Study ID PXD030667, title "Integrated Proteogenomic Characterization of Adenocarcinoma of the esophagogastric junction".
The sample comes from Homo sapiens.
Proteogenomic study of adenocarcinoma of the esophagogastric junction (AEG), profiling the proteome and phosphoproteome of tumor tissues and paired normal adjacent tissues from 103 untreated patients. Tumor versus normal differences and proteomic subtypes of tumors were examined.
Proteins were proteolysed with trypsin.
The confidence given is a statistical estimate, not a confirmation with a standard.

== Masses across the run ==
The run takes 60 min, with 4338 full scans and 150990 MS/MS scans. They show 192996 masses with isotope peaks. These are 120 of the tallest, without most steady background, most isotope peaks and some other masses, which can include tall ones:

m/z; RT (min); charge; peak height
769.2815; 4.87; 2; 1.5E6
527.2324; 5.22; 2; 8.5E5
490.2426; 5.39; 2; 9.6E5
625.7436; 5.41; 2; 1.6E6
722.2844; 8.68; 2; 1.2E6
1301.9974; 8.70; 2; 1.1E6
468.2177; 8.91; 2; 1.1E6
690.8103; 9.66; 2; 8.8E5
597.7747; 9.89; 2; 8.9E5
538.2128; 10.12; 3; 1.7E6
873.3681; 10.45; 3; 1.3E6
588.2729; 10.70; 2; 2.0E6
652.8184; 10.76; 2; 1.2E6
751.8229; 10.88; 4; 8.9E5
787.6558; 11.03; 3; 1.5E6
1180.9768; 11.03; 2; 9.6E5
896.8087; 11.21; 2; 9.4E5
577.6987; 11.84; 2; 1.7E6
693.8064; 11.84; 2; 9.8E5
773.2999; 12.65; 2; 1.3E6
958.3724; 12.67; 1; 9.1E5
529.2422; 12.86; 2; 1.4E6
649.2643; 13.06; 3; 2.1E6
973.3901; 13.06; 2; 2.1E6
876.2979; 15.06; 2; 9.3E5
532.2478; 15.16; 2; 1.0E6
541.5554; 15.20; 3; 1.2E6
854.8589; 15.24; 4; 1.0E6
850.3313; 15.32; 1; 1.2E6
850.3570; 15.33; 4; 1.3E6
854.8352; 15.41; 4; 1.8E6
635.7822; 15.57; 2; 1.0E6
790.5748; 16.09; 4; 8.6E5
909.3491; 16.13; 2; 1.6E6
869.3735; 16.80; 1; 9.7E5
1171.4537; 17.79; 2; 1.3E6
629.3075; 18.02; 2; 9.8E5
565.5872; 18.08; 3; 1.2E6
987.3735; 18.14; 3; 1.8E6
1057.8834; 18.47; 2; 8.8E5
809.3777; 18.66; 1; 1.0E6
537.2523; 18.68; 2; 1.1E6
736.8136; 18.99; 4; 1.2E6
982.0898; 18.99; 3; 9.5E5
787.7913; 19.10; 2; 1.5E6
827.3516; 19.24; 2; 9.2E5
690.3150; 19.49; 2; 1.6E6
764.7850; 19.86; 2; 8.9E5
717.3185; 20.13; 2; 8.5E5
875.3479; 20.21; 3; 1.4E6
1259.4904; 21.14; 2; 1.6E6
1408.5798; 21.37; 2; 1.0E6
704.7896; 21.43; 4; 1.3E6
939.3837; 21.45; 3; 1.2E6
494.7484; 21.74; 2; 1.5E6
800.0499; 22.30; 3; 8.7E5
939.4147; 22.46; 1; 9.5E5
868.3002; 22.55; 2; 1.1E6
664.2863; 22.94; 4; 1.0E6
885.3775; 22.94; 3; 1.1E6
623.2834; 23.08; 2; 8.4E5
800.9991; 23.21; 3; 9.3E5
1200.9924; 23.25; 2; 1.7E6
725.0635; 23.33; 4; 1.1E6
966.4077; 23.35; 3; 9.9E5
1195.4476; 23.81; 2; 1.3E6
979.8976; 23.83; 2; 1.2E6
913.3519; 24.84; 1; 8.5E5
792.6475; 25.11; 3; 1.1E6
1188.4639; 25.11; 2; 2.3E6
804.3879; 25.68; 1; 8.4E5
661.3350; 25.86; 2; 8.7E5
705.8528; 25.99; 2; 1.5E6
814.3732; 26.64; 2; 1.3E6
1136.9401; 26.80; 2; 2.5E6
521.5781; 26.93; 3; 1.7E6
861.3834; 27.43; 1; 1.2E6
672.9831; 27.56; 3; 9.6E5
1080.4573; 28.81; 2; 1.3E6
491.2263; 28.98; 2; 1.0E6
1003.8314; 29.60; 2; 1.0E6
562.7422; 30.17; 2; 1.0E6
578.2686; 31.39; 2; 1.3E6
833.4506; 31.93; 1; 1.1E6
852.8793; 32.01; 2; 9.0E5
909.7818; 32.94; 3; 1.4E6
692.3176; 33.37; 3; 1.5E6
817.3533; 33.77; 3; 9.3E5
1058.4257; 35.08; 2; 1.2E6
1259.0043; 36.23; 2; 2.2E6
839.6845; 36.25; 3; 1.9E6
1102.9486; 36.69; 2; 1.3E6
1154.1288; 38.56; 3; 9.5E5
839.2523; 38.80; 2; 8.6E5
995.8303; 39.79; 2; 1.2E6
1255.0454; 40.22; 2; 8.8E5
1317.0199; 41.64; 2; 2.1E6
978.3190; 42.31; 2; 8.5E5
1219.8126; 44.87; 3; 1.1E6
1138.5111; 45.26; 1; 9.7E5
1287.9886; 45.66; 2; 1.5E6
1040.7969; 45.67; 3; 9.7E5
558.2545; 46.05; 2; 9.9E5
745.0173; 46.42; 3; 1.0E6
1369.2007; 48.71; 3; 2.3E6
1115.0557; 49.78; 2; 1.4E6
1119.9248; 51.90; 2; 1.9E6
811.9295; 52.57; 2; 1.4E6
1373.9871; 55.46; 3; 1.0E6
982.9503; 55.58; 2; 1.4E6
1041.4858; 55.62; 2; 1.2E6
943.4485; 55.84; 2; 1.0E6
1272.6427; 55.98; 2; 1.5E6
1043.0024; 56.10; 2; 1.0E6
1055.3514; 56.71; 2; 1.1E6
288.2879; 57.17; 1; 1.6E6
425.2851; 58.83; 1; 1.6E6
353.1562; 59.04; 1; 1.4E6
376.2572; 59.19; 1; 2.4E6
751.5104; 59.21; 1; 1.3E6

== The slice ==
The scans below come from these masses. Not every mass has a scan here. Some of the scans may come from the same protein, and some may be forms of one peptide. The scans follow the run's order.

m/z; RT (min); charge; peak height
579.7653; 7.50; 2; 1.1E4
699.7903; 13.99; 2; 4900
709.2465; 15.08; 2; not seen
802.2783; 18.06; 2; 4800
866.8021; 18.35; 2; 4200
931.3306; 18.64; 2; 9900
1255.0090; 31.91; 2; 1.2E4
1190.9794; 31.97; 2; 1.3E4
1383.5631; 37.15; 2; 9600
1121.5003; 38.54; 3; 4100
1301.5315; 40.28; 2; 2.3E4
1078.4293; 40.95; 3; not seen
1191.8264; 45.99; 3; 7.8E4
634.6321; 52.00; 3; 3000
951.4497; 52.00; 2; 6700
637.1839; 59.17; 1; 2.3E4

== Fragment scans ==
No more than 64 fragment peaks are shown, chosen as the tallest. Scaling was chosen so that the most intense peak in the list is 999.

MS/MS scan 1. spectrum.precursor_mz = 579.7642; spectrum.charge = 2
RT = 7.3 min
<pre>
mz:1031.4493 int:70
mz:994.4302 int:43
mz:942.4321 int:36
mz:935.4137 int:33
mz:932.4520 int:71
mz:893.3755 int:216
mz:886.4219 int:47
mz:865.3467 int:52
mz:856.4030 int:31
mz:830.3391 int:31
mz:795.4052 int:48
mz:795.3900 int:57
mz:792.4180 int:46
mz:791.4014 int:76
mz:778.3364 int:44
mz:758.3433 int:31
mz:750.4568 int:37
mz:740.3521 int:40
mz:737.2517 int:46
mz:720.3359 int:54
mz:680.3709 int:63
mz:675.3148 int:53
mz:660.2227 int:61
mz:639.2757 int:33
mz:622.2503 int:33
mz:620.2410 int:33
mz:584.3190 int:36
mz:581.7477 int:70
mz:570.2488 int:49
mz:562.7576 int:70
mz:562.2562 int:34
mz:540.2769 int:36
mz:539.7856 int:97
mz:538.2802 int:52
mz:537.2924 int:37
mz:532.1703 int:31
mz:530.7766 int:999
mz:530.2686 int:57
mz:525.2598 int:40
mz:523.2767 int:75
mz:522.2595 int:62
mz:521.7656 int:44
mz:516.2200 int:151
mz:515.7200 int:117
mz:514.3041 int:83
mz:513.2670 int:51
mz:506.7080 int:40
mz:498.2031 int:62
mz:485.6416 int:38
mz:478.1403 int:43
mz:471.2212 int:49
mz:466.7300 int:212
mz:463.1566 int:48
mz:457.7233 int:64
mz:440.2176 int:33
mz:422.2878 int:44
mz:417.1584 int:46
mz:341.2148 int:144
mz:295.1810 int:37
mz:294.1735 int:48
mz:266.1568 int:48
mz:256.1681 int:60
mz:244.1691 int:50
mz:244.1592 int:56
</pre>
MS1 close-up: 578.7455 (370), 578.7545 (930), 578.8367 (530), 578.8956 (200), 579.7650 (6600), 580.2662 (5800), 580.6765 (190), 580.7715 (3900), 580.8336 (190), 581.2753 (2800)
Leading candidate: none found

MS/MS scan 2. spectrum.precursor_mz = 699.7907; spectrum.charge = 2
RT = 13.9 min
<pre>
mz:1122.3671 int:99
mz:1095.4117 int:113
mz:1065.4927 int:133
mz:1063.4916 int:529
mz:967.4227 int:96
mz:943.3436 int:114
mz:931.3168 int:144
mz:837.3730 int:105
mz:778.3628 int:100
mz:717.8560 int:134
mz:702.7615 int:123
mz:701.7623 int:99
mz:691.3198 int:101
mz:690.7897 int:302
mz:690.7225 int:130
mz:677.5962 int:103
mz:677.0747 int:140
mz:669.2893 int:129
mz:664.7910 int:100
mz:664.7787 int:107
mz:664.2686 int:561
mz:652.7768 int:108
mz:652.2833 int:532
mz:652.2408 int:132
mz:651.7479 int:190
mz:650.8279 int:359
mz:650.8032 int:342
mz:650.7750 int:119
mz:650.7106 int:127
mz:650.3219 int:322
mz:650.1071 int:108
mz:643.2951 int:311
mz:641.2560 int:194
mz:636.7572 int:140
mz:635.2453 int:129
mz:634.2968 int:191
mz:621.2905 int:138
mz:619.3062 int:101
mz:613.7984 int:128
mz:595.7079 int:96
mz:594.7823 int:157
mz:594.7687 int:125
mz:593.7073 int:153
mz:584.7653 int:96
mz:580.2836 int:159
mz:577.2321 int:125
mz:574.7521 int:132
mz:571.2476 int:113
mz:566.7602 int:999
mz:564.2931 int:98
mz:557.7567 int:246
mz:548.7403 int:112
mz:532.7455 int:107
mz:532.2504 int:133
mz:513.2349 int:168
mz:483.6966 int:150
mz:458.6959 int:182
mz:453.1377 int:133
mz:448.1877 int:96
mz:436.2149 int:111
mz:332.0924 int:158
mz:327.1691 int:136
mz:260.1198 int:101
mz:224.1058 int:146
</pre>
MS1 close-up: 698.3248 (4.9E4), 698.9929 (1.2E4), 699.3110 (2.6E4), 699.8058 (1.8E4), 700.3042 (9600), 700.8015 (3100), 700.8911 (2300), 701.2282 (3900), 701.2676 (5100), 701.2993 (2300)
Leading candidate: APS[Phospho]PTSSAGEEGTK (90%)
Protein: Microtubule cross-linking factor 2 (MTCL2, O94964)
Fragment matches: 691.3198 = y7; 778.3628 = y8; 1063.4916 = y11; 532.2504 = y11²⁺; 664.2686 = y13²⁺; 566.7602 = y12-H3PO4²⁺; 436.2149 = b5-H3PO4; 650.8032 = precursor-H3PO4²⁺; 690.7897 = precursor-H2O²⁺; 453.1377 = S[Phospho]PTS internal

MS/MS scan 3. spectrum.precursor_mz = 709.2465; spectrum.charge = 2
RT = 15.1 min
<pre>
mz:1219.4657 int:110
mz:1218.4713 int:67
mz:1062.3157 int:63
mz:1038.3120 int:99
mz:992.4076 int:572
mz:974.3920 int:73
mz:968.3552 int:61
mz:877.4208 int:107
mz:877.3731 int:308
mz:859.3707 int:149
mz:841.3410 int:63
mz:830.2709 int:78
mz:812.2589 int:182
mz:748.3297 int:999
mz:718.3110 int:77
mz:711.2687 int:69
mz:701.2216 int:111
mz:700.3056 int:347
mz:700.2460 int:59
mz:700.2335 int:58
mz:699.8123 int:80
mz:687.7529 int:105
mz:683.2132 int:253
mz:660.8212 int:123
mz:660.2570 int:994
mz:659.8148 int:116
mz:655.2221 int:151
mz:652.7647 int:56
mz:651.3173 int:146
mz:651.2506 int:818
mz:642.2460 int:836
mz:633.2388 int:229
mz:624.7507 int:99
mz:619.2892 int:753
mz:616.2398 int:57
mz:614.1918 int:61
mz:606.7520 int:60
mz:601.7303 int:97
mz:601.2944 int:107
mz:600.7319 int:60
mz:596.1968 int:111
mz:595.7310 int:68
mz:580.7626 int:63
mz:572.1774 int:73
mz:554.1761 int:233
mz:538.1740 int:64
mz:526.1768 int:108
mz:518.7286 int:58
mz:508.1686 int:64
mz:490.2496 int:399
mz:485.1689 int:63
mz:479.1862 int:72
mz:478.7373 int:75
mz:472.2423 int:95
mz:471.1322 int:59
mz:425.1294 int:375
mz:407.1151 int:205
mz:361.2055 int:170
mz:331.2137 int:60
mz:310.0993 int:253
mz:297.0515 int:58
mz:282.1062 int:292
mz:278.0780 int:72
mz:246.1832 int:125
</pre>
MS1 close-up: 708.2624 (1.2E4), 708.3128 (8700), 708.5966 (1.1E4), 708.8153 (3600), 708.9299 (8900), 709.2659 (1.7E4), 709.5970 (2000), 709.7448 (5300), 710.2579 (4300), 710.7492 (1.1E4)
Leading candidate: ES[Phospho]EDEEEEDVK (99%)
Protein: Nucleophosmin (NPM1, P06748)
Fragment matches: 246.1832 = y2; 361.2055 = y3; 490.2496 = y4; 619.2892 = y5; 748.3297 = y6; 877.3731 = y7; 992.4076 = y8; 297.0515 = b2; 472.2423 = y4-H2O; 601.2944 = y5-H2O; 859.3707 = y7-H2O; 974.3920 = y8-H2O; 595.7310 = y10-H3PO4²⁺; 572.1774 = b5-H3PO4; 701.2216 = b6-H3PO4; 830.2709 = b7-H3PO4; 660.2570 = precursor-H3PO4²⁺; 700.2460 = precursor-H2O²⁺

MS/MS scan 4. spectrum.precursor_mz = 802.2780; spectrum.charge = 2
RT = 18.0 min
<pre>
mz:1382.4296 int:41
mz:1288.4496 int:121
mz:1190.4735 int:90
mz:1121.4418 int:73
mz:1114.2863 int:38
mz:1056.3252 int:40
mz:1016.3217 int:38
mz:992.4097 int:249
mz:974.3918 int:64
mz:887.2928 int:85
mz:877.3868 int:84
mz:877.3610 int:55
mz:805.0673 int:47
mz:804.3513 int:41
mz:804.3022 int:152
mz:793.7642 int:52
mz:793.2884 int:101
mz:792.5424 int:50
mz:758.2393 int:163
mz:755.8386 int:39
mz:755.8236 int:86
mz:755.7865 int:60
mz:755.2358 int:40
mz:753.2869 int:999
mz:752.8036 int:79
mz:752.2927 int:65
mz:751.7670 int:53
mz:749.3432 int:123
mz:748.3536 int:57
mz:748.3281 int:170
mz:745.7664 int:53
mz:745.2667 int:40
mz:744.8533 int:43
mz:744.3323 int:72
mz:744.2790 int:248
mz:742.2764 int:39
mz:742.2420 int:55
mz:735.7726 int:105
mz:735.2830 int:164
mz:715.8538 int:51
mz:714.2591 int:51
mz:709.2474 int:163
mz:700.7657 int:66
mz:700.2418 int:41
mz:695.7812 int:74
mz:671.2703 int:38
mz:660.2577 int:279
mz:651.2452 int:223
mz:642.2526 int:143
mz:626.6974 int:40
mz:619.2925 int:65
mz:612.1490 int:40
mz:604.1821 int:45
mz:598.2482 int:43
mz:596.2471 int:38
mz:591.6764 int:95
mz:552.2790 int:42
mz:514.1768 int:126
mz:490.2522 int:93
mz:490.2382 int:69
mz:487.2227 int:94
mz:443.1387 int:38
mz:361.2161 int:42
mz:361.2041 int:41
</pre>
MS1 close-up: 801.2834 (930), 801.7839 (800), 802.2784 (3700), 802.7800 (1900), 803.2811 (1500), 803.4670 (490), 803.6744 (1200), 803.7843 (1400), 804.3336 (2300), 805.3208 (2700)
Compared with scan 3, this peptide measures about 186.06 Da heavier. The peaks in common include that scan's y3, y4, y5, y6, y7 and y8.
Leading candidate: DAES[Phospho]EDEEEEDVK (99%)
Protein: Nucleophosmin (NPM1, P06748)
Fragment matches: 361.2041 = y3; 490.2522 = y4; 619.2925 = y5; 748.3281 = y6; 877.3868 = y7; 992.4097 = y8; 1121.4418 = y9; 1288.4496 = y10; 709.2474 = y11²⁺; 612.1490 = b5; 974.3918 = y8-H2O; 1190.4735 = y10-H3PO4; 660.2577 = y11-H3PO4²⁺; 700.2418 = y11-H2O²⁺; 695.7812 = y12-H3PO4²⁺; 735.7726 = y12-H2O²⁺; 514.1768 = b5-H3PO4; 758.2393 = b7-H3PO4; 887.2928 = b8-H3PO4; 1016.3217 = b9-H3PO4; 753.2869 = precursor-H3PO4²⁺; 793.2884 = precursor-H2O²⁺; 793.7642 = precursor-NH3²⁺

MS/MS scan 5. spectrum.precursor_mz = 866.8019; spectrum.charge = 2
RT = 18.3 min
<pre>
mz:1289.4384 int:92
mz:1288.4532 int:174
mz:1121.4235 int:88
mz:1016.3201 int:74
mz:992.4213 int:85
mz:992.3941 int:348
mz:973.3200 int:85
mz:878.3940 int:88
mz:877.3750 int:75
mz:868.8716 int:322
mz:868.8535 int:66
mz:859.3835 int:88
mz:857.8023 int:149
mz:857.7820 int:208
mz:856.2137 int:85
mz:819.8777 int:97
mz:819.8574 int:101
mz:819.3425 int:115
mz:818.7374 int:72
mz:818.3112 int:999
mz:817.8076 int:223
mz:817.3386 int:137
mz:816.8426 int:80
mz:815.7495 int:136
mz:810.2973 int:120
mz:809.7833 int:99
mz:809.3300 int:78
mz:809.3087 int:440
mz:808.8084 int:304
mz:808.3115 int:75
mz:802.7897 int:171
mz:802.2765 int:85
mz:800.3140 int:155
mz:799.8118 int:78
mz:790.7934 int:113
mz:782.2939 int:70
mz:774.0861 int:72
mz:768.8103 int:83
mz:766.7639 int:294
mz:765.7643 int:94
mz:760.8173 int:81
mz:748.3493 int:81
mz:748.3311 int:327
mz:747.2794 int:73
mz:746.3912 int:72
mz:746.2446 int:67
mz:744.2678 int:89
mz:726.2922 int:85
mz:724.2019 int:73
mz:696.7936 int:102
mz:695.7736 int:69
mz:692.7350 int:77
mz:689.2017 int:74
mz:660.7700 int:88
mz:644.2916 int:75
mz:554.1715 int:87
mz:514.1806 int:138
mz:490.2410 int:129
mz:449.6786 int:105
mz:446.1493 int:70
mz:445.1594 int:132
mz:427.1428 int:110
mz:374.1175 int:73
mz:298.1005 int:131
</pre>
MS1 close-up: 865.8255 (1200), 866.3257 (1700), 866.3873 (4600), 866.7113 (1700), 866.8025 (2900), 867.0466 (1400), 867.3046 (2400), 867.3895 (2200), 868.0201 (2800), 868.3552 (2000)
Relative to scan 4, this peptide measures about 129.05 Da heavier. Shared peaks include that scan's y4, y6, y7, y8, y9 and y10.
Leading candidate: EDAES[Phospho]EDEEEEDVK (99%)
Protein: Nucleophosmin (NPM1, P06748)
Fragment matches: 490.2410 = y4; 748.3311 = y6; 877.3750 = y7; 992.3941 = y8; 1121.4235 = y9; 1288.4532 = y10; 802.2765 = y13²⁺; 445.1594 = b4; 856.2137 = b7; 859.3835 = y7-H2O; 695.7736 = y12-H3PO4²⁺; 298.1005 = b3-H2O; 427.1428 = b4-H2O; 514.1806 = b5-H3PO4; 1016.3201 = b9-H3PO4; 817.8076 = precursor-H3PO4²⁺; 857.8023 = precursor-H2O²⁺; 374.1175 = EDE internal

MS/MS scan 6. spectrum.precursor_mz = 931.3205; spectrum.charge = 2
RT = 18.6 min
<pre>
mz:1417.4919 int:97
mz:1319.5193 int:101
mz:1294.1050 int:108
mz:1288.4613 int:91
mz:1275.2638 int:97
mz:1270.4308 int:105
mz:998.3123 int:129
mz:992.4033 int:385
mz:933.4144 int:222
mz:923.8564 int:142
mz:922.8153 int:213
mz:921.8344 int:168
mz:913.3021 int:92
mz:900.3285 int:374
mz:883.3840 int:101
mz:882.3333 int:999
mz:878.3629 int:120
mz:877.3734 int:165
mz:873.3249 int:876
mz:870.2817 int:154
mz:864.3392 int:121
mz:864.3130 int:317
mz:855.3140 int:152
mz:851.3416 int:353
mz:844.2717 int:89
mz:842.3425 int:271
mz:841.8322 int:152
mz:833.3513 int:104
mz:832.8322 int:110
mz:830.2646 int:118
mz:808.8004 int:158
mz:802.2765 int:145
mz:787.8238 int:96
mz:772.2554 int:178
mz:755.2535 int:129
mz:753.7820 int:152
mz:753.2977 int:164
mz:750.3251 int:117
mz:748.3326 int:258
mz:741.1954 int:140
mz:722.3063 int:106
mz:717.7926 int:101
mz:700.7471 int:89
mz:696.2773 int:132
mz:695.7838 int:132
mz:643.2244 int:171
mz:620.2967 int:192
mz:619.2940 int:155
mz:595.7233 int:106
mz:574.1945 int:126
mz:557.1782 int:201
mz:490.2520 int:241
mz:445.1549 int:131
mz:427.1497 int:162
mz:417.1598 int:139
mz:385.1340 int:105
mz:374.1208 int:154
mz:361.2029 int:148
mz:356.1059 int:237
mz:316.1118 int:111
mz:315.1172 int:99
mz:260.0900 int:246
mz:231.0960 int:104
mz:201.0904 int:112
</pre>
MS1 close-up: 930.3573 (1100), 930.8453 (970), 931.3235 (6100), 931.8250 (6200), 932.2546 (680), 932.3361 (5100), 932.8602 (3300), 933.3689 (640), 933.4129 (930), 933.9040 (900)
Compared with scan 5, this peptide measures about 129.04 Da heavier. Recurring here: that scan's y4, y6, y7, y8, y10 and y13²⁺. Shifted by that mass: that scan's b4 to 574.1945 (b5 here).
Leading candidate: EEDAES[Phospho]EDEEEEDVK (99%)
Protein: Nucleophosmin (NPM1, P06748)
Fragment matches: 361.2029 = y3; 490.2520 = y4; 619.2940 = y5; 748.3326 = y6; 877.3734 = y7; 992.4033 = y8; 1288.4613 = y10; 1417.4919 = y11; 802.2765 = y13²⁺; 374.1208 = b3; 445.1549 = b4; 574.1945 = b5; 741.1954 = b6; 1270.4308 = y10-H2O; 1319.5193 = y11-H3PO4; 700.7471 = y11-NH3²⁺; 695.7838 = y12-H3PO4²⁺; 753.2977 = y13-H3PO4²⁺; 356.1059 = b3-H2O; 427.1497 = b4-H2O; 643.2244 = b6-H3PO4; 772.2554 = b7-H3PO4; 231.0960 = a2; 417.1598 = a4; 882.3333 = precursor-H3PO4²⁺; 922.8153 = precursor-NH3²⁺; 316.1118 = EDA internal

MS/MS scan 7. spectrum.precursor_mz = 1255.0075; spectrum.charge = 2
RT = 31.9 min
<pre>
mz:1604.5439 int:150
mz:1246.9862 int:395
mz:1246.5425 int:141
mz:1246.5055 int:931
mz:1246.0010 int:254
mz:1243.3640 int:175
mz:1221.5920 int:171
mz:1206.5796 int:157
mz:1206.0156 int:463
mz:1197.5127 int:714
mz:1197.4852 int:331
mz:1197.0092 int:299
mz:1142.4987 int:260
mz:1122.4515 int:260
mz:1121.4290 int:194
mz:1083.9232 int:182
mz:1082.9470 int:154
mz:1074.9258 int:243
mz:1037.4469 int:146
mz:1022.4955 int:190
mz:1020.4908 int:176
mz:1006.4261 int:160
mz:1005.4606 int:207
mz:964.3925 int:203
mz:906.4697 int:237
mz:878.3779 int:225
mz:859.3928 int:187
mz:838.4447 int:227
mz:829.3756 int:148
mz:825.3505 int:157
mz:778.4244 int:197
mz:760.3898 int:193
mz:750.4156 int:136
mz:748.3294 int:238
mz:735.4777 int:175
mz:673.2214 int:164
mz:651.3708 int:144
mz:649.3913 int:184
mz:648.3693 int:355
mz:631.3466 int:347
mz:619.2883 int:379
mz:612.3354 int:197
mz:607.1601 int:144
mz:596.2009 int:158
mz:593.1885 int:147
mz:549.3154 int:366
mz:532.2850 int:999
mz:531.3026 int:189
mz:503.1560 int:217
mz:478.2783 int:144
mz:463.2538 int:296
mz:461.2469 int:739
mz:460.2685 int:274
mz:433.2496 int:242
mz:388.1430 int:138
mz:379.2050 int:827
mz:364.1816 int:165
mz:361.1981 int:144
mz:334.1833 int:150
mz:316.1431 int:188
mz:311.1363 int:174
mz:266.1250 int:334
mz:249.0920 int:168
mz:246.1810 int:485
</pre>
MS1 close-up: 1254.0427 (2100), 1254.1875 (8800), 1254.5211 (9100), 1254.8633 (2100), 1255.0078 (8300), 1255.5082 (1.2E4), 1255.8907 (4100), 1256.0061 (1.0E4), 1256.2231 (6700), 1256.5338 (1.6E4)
Against scan 6, the neutral mass is about 647.37 Da heavier. Recurring here: that scan's y5 and y6. Shifted by that mass: that scan's b5 to 1221.5920 (b11 here).
Leading candidate: QHLVAVEEDAES[Phospho]EDEEEEDVK (99%)
Protein: Nucleophosmin (NPM1, P06748)
Fragment matches: 246.1810 = y2; 619.2883 = y5; 748.3294 = y6; 1121.4290 = y9; 1122.4515 = y19²⁺; 266.1250 = b2; 379.2050 = b3; 478.2783 = b4; 549.3154 = b5; 906.4697 = b8; 1221.5920 = b11; 1074.9258 = b18²⁺; 361.1981 = b3-H2O; 460.2685 = b4-H2O; 461.2469 = b4-NH3; 531.3026 = b5-H2O; 532.2850 = b5-NH3; 631.3466 = b6-NH3; 760.3898 = b7-NH3; 1206.0156 = precursor-H3PO4²⁺; 1246.0010 = precursor-H2O²⁺; 1246.5055 = precursor-NH3²⁺

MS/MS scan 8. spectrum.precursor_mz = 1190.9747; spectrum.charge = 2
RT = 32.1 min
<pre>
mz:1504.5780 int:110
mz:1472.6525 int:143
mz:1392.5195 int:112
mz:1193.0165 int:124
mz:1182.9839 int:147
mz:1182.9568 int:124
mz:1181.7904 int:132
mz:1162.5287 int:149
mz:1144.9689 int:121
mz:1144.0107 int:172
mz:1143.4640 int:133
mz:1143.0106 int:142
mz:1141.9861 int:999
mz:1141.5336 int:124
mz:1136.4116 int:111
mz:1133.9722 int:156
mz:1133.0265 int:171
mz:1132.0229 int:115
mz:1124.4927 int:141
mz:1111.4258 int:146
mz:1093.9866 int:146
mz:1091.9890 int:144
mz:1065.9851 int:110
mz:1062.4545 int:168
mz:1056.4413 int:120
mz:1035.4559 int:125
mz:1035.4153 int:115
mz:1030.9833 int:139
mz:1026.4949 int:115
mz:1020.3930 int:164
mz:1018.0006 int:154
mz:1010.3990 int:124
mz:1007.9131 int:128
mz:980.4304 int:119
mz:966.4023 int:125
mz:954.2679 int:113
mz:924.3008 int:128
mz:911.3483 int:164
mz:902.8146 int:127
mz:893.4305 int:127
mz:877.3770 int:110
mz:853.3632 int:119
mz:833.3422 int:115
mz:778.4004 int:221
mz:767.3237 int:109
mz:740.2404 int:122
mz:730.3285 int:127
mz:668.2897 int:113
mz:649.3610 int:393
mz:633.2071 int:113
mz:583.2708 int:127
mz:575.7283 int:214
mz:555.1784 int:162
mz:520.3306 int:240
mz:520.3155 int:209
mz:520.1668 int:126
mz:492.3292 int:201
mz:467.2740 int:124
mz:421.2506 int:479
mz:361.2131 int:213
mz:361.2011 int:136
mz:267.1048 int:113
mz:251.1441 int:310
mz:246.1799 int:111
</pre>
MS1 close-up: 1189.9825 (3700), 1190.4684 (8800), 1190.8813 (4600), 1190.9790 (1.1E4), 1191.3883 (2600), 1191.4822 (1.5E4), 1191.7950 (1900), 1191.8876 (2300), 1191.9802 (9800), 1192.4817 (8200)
Compared with scan 7, this peptide measures about 128.07 Da lighter. Recurring here: that scan's y2. Moved by the same mass: that scan's b3 to 251.1441 (b2 here), b5 to 421.2506 (b4 here), b8 to 778.4004 (b7 here).
Leading candidate: HLVAVEEDAES[Phospho]EDEEEEDVK (90%)
Protein: Nucleophosmin (NPM1, P06748)
Fragment matches: 246.1799 = y2; 361.2131 = y3; 877.3770 = y7; 251.1441 = b2; 421.2506 = b4; 520.3306 = b5; 649.3610 = b6; 778.4004 = b7; 893.4305 = b8; 1504.5780 = b13; 730.3285 = y6-H2O; 1162.5287 = b11-H3PO4; 492.3292 = a5; 1141.9861 = precursor-H3PO4²⁺

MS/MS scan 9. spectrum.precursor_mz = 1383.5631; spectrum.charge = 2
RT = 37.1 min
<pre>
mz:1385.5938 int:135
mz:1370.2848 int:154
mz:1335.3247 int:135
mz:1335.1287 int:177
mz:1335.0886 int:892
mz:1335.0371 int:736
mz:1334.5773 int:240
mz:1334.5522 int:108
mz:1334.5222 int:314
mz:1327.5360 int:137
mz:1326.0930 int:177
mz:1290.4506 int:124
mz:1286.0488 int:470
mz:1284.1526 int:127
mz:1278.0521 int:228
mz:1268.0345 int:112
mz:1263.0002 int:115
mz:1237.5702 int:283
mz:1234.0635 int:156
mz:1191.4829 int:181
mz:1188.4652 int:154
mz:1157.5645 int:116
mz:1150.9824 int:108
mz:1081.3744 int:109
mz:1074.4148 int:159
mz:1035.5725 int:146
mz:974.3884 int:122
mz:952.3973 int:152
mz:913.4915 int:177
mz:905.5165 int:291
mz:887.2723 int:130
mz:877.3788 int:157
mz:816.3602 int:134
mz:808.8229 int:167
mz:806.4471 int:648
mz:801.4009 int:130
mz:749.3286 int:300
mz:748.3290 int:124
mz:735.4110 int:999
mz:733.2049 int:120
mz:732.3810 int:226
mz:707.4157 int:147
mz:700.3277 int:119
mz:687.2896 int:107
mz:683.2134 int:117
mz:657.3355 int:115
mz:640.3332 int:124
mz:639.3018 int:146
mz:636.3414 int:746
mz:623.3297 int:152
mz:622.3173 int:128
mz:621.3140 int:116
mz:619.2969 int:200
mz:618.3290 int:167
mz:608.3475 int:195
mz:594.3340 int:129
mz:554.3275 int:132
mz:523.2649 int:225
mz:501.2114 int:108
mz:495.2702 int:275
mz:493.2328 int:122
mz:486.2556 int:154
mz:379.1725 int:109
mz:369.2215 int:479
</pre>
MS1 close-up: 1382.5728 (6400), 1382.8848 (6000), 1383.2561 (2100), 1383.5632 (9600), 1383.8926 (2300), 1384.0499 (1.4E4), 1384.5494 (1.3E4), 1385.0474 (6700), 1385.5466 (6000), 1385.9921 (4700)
Relative to scan 6, this peptide measures about 904.49 Da heavier. The peaks in common include scan 6's y5, y6 and y7.
Leading candidate: ISGQHLVAVEEDAES[Phospho]EDEEEEDVK (90%)
Protein: Nucleophosmin (NPM1, P06748)
Fragment matches: 619.2969 = y5; 748.3290 = y6; 877.3788 = y7; 523.2649 = b5; 636.3414 = b6; 735.4110 = b7; 806.4471 = b8; 905.5165 = b9; 1074.4148 = b19²⁺; 974.3884 = y8-H2O; 1278.0521 = y23-H3PO4²⁺; 618.3290 = b6-H2O; 608.3475 = a6; 707.4157 = a7; 1334.5773 = precursor-H3PO4²⁺

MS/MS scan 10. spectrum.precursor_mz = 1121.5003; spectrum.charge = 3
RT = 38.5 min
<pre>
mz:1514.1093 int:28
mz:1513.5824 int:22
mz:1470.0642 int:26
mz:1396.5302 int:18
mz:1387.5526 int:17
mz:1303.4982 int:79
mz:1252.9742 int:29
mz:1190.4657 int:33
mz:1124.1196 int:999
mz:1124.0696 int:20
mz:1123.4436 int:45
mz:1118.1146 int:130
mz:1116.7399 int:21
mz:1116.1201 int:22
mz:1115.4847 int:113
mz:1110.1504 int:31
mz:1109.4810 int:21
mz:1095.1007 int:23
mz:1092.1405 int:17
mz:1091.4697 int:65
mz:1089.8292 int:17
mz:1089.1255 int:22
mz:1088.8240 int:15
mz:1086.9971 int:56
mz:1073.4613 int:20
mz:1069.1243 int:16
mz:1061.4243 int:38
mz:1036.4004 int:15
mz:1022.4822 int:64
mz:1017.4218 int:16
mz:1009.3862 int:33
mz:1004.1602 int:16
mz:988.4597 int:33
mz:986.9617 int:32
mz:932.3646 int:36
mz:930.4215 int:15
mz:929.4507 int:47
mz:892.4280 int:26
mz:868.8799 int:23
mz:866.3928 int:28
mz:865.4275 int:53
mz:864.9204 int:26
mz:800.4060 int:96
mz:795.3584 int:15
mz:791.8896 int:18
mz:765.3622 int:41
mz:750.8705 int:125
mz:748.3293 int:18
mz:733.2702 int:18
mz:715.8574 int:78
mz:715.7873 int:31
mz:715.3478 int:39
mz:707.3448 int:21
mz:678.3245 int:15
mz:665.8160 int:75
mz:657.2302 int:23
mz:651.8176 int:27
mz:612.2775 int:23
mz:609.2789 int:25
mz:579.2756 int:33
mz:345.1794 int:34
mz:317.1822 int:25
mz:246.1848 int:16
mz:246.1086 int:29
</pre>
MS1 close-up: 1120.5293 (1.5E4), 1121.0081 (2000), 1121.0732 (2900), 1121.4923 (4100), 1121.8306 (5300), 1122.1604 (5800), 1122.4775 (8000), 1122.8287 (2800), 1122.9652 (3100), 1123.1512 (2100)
Leading candidate: unidentified

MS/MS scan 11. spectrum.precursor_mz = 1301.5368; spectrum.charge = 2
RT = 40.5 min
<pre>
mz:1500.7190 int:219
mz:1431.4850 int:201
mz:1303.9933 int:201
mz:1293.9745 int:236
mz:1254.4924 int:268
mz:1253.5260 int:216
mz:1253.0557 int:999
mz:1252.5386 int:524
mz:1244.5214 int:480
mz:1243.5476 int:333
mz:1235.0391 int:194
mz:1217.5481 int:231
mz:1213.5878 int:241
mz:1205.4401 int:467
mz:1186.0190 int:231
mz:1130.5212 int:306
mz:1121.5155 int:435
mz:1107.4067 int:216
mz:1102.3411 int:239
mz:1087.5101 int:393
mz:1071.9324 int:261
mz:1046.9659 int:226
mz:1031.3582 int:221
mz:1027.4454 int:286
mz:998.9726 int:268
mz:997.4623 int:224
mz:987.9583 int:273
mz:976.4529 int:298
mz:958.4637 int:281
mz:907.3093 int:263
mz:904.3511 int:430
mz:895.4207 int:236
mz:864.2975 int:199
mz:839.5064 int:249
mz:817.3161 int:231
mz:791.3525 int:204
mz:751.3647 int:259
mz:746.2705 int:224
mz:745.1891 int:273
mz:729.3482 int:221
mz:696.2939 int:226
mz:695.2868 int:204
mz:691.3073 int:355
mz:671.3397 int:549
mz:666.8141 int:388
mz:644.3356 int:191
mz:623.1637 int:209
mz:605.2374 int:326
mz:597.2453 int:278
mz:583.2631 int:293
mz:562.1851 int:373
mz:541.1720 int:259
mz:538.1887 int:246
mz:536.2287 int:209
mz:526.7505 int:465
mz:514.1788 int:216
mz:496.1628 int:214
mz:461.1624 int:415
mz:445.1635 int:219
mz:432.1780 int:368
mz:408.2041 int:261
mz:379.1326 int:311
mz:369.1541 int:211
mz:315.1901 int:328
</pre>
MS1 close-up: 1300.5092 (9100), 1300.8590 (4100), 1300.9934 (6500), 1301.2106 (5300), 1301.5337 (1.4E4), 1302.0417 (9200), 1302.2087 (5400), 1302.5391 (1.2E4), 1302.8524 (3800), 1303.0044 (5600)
Leading candidate: C[Carbamidomethyl]GSGPVHISGQHLVAVEEDAES[Phospho]ED (30%)
Protein: Nucleophosmin (NPM1, P06748), if the peptide is right
Fragment matches: 745.1891 = y6; 1102.3411 = y9; 695.2868 = b7; 895.4207 = b9; 1217.5481 = b12; 1500.7190 = b15; 1235.0391 = b23²⁺; 817.3161 = y14-NH3²⁺; 1121.5155 = b22-H3PO4²⁺; 1186.0190 = b23-H3PO4²⁺; 1252.5386 = precursor-H3PO4²⁺

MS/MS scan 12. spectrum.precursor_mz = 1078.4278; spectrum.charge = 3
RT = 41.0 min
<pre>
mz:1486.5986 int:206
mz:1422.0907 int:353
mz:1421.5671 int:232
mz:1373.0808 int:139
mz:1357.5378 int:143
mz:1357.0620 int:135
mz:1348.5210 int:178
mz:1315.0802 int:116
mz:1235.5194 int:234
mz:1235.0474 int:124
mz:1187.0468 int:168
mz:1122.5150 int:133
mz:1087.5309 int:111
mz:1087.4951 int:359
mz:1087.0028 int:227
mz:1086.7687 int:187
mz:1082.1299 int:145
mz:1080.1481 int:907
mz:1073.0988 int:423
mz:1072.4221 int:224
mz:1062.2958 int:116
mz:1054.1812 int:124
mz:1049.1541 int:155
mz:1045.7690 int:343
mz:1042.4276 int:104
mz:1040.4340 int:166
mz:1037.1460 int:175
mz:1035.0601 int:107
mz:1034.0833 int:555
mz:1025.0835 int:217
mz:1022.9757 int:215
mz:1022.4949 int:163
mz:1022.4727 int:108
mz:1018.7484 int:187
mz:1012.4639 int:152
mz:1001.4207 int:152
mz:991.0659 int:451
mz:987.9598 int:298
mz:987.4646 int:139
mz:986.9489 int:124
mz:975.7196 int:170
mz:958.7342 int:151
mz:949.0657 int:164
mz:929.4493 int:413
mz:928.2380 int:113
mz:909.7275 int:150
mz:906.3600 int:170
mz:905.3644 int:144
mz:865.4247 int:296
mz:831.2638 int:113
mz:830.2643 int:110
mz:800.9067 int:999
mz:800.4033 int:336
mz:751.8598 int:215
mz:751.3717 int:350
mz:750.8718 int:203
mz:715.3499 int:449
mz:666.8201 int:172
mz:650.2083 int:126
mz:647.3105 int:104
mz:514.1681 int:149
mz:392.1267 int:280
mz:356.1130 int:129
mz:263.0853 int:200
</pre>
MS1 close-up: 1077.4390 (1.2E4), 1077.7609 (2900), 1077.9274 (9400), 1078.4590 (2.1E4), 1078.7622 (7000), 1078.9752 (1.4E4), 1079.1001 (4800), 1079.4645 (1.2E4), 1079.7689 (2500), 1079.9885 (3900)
Leading candidate: C[Carbamidomethyl]GSGPVHISGQHLVAVEEDAES[Phospho]EDEEEED (90%)
Protein: Nucleophosmin (NPM1, P06748)
Fragment matches: 263.0853 = y2; 392.1267 = y3; 650.2083 = y5; 1025.0835 = y28³⁺; 715.3499 = b14²⁺; 750.8718 = b15²⁺; 800.4033 = b16²⁺; 929.4493 = b18²⁺; 986.9489 = b19²⁺; 1022.4727 = b20²⁺; 1087.0028 = b21²⁺; 1235.0474 = b23²⁺; 1357.0620 = b25²⁺; 1421.5671 = b26²⁺; 1348.5210 = b25-NH3²⁺; 1045.7690 = precursor-H3PO4³⁺; 1072.4221 = precursor-H2O³⁺; 751.3717 = b15²⁺ 13C; 1022.9757 = b20²⁺ 13C; 1087.4951 = b21²⁺ 13C

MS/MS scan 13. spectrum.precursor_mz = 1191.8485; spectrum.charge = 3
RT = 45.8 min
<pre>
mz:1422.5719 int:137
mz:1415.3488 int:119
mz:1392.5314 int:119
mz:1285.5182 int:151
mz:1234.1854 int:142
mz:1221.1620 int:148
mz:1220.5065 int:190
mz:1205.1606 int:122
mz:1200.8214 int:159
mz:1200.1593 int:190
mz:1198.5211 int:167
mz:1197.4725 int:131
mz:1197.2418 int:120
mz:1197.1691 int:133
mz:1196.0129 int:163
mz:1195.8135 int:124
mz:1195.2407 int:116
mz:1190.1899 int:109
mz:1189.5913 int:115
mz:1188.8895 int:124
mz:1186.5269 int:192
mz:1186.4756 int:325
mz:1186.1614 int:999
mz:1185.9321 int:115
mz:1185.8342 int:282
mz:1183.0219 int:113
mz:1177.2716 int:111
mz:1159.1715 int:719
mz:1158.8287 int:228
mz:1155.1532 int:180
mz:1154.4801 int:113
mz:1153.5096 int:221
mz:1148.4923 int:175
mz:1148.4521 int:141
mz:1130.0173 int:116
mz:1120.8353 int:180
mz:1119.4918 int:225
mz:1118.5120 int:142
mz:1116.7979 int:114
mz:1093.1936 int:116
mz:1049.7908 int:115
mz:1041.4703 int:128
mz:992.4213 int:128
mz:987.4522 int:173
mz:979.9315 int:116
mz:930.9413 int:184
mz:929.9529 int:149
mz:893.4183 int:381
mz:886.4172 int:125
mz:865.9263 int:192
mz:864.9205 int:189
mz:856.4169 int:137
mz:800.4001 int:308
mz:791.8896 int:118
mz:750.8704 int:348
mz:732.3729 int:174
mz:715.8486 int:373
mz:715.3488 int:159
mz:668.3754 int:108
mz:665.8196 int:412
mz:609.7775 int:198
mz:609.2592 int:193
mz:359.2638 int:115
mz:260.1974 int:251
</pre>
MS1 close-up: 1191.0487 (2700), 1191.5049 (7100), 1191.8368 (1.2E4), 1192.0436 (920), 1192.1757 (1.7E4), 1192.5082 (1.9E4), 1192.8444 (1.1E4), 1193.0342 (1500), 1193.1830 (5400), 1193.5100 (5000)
Compared with scan 12, this peptide measures about 340.26 Da heavier. Recurring here: that scan's b14²⁺, b15²⁺ and b16²⁺. Moved by the same mass: that scan's y3 to 732.3729 (y6 here).
Leading candidate: C[Carbamidomethyl]GSGPVHISGQHLVAVEEDAES[Phospho]EDEEEEDVKL (85%)
Protein: Nucleophosmin (NPM1, P06748)
Fragment matches: 260.1974 = y2; 359.2638 = y3; 732.3729 = y6; 1119.4918 = y30³⁺; 665.8196 = b13²⁺; 715.3488 = b14²⁺; 750.8704 = b15²⁺; 800.4001 = b16²⁺; 864.9205 = b17²⁺; 609.2592 = y10-NH3²⁺; 1130.0173 = y20-H3PO4²⁺; 1198.5211 = y21-H3PO4²⁺; 791.8896 = b16-NH3²⁺; 856.4169 = b17-NH3²⁺; 1159.1715 = precursor-H3PO4³⁺; 1185.8342 = precursor-H2O³⁺; 1186.1614 = precursor-NH3³⁺

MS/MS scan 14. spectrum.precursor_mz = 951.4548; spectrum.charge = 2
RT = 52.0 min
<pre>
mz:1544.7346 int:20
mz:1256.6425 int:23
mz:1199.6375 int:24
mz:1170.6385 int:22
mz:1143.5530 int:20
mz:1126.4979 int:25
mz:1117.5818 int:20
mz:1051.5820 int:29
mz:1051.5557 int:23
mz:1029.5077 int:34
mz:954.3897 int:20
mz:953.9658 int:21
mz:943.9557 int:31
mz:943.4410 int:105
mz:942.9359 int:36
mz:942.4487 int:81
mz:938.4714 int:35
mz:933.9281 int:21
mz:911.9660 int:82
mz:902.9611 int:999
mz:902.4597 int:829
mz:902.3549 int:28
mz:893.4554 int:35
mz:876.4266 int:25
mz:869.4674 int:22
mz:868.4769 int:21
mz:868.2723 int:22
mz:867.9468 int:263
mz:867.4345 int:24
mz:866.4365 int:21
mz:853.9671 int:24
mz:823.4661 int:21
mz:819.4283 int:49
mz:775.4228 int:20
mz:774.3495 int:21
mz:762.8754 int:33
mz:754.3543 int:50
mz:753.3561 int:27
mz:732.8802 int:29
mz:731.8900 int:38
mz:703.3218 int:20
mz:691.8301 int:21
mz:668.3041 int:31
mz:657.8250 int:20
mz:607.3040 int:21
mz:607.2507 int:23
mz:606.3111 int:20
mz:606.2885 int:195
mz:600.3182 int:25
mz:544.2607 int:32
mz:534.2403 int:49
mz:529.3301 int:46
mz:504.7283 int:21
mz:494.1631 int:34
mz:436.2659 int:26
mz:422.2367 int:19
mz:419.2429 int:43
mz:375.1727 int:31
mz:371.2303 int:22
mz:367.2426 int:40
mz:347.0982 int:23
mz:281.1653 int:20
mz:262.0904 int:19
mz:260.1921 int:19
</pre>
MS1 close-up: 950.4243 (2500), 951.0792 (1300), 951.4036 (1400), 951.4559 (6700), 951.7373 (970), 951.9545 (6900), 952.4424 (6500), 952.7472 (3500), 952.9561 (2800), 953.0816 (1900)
Leading candidate: S[Phospho]PLRPQNYLFGC[Carbamidomethyl]ELK (99%)
Protein: Nucleophosmin (NPM1, P06748)
Fragment matches: 260.1921 = y2; 606.2885 = y5; 753.3561 = y6; 866.4365 = y7; 1029.5077 = y8; 1143.5530 = y9; 762.8754 = y12²⁺; 819.4283 = y13²⁺; 867.9468 = y14²⁺; 534.2403 = b4; 371.2303 = y3-H2O; 1126.4979 = y9-NH3; 754.3543 = y12-NH3²⁺; 436.2659 = b4-H3PO4; 775.4228 = b7-H3PO4; 938.4714 = b8-H3PO4; 1051.5557 = b9-H3PO4; 668.3041 = b11-H2O²⁺; 1544.7346 = b13-H3PO4; 902.4597 = precursor-H3PO4²⁺; 942.4487 = precursor-H2O²⁺; 942.9359 = precursor-NH3²⁺; 347.0982 = GC[Carbamidomethyl]E internal; 367.2426 = PLR internal; 902.9611 = precursor-H3PO4²⁺ 13C

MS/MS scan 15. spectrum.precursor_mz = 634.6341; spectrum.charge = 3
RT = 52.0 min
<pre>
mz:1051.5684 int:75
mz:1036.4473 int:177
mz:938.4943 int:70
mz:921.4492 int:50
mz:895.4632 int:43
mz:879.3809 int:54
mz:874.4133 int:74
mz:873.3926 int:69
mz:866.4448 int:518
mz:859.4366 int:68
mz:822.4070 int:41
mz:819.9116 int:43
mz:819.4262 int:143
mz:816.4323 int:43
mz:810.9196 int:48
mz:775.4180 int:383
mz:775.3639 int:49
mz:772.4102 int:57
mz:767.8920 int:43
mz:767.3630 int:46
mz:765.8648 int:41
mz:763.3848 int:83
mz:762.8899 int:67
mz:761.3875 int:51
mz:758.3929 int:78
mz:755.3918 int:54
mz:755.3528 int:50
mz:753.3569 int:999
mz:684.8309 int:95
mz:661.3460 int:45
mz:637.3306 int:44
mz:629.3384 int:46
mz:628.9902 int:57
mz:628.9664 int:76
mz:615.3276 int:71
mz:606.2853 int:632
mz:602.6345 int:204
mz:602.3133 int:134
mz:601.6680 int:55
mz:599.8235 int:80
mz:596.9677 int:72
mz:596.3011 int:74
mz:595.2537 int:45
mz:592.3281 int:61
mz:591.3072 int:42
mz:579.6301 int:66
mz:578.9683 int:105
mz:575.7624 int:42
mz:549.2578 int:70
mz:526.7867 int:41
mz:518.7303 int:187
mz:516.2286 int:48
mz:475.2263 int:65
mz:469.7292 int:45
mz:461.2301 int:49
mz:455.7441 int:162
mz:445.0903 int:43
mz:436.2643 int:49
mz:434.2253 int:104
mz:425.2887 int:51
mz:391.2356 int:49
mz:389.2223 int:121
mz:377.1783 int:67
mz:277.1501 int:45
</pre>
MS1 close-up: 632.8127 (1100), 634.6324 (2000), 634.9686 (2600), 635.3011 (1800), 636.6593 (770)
The same neutral mass as scan 14, in a different charge state and at about the same time. The peaks in common include that scan's y5, y6, y7, y12²⁺ and y13²⁺.
Leading candidate: S[Phospho]PLRPQNYLFGC[Carbamidomethyl]ELK (99%)
Protein: Nucleophosmin (NPM1, P06748)
Fragment matches: 549.2578 = y4; 606.2853 = y5; 753.3569 = y6; 377.1783 = y6²⁺; 866.4448 = y7; 684.8309 = y11²⁺; 762.8899 = y12²⁺; 819.4262 = y13²⁺; 578.9683 = y14³⁺; 873.3926 = b7; 1036.4473 = b8; 518.7303 = b8²⁺; 810.9196 = y13-NH3²⁺; 859.4366 = y14-NH3²⁺; 436.2643 = b4-H3PO4; 516.2286 = b4-H2O; 775.4180 = b7-H3PO4; 938.4943 = b8-H3PO4; 1051.5684 = b9-H3PO4; 599.8235 = b10-H3PO4²⁺; 628.9664 = precursor-NH3³⁺; 763.3848 = y12²⁺ 13C

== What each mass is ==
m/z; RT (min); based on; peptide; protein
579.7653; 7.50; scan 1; unknown; -
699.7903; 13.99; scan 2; APS[Phospho]PTSSAGEEGTK; MTCL2
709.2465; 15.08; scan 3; ES[Phospho]EDEEEEDVK; NPM1
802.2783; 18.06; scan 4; DAES[Phospho]EDEEEEDVK; NPM1
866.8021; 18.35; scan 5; EDAES[Phospho]EDEEEEDVK; NPM1
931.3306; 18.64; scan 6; EEDAES[Phospho]EDEEEEDVK; NPM1
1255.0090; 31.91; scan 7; QHLVAVEEDAES[Phospho]EDEEEEDVK; NPM1
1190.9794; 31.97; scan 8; HLVAVEEDAES[Phospho]EDEEEEDVK; NPM1
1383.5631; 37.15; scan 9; ISGQHLVAVEEDAES[Phospho]EDEEEEDVK; NPM1
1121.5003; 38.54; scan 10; unknown; -
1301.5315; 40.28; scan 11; C[Carbamidomethyl]GSGPVHISGQHLVAVEEDAES[Phospho]ED (only a guess); NPM1, if the peptide is right
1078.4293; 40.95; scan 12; C[Carbamidomethyl]GSGPVHISGQHLVAVEEDAES[Phospho]EDEEEED; NPM1
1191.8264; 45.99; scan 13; C[Carbamidomethyl]GSGPVHISGQHLVAVEEDAES[Phospho]EDEEEEDVKL; NPM1
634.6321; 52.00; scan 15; S[Phospho]PLRPQNYLFGC[Carbamidomethyl]ELK; NPM1
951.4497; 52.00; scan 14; S[Phospho]PLRPQNYLFGC[Carbamidomethyl]ELK; NPM1
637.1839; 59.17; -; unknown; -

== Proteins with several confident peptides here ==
- Scans 3, 4, 5, 6, 7, 8, 9, 12, 13, 14 and 15: 10 peptides of Nucleophosmin (NPM1, P06748). These scans cover residues 10-24 and 104-135 of its 294 residues. Scan 11 may belong here too.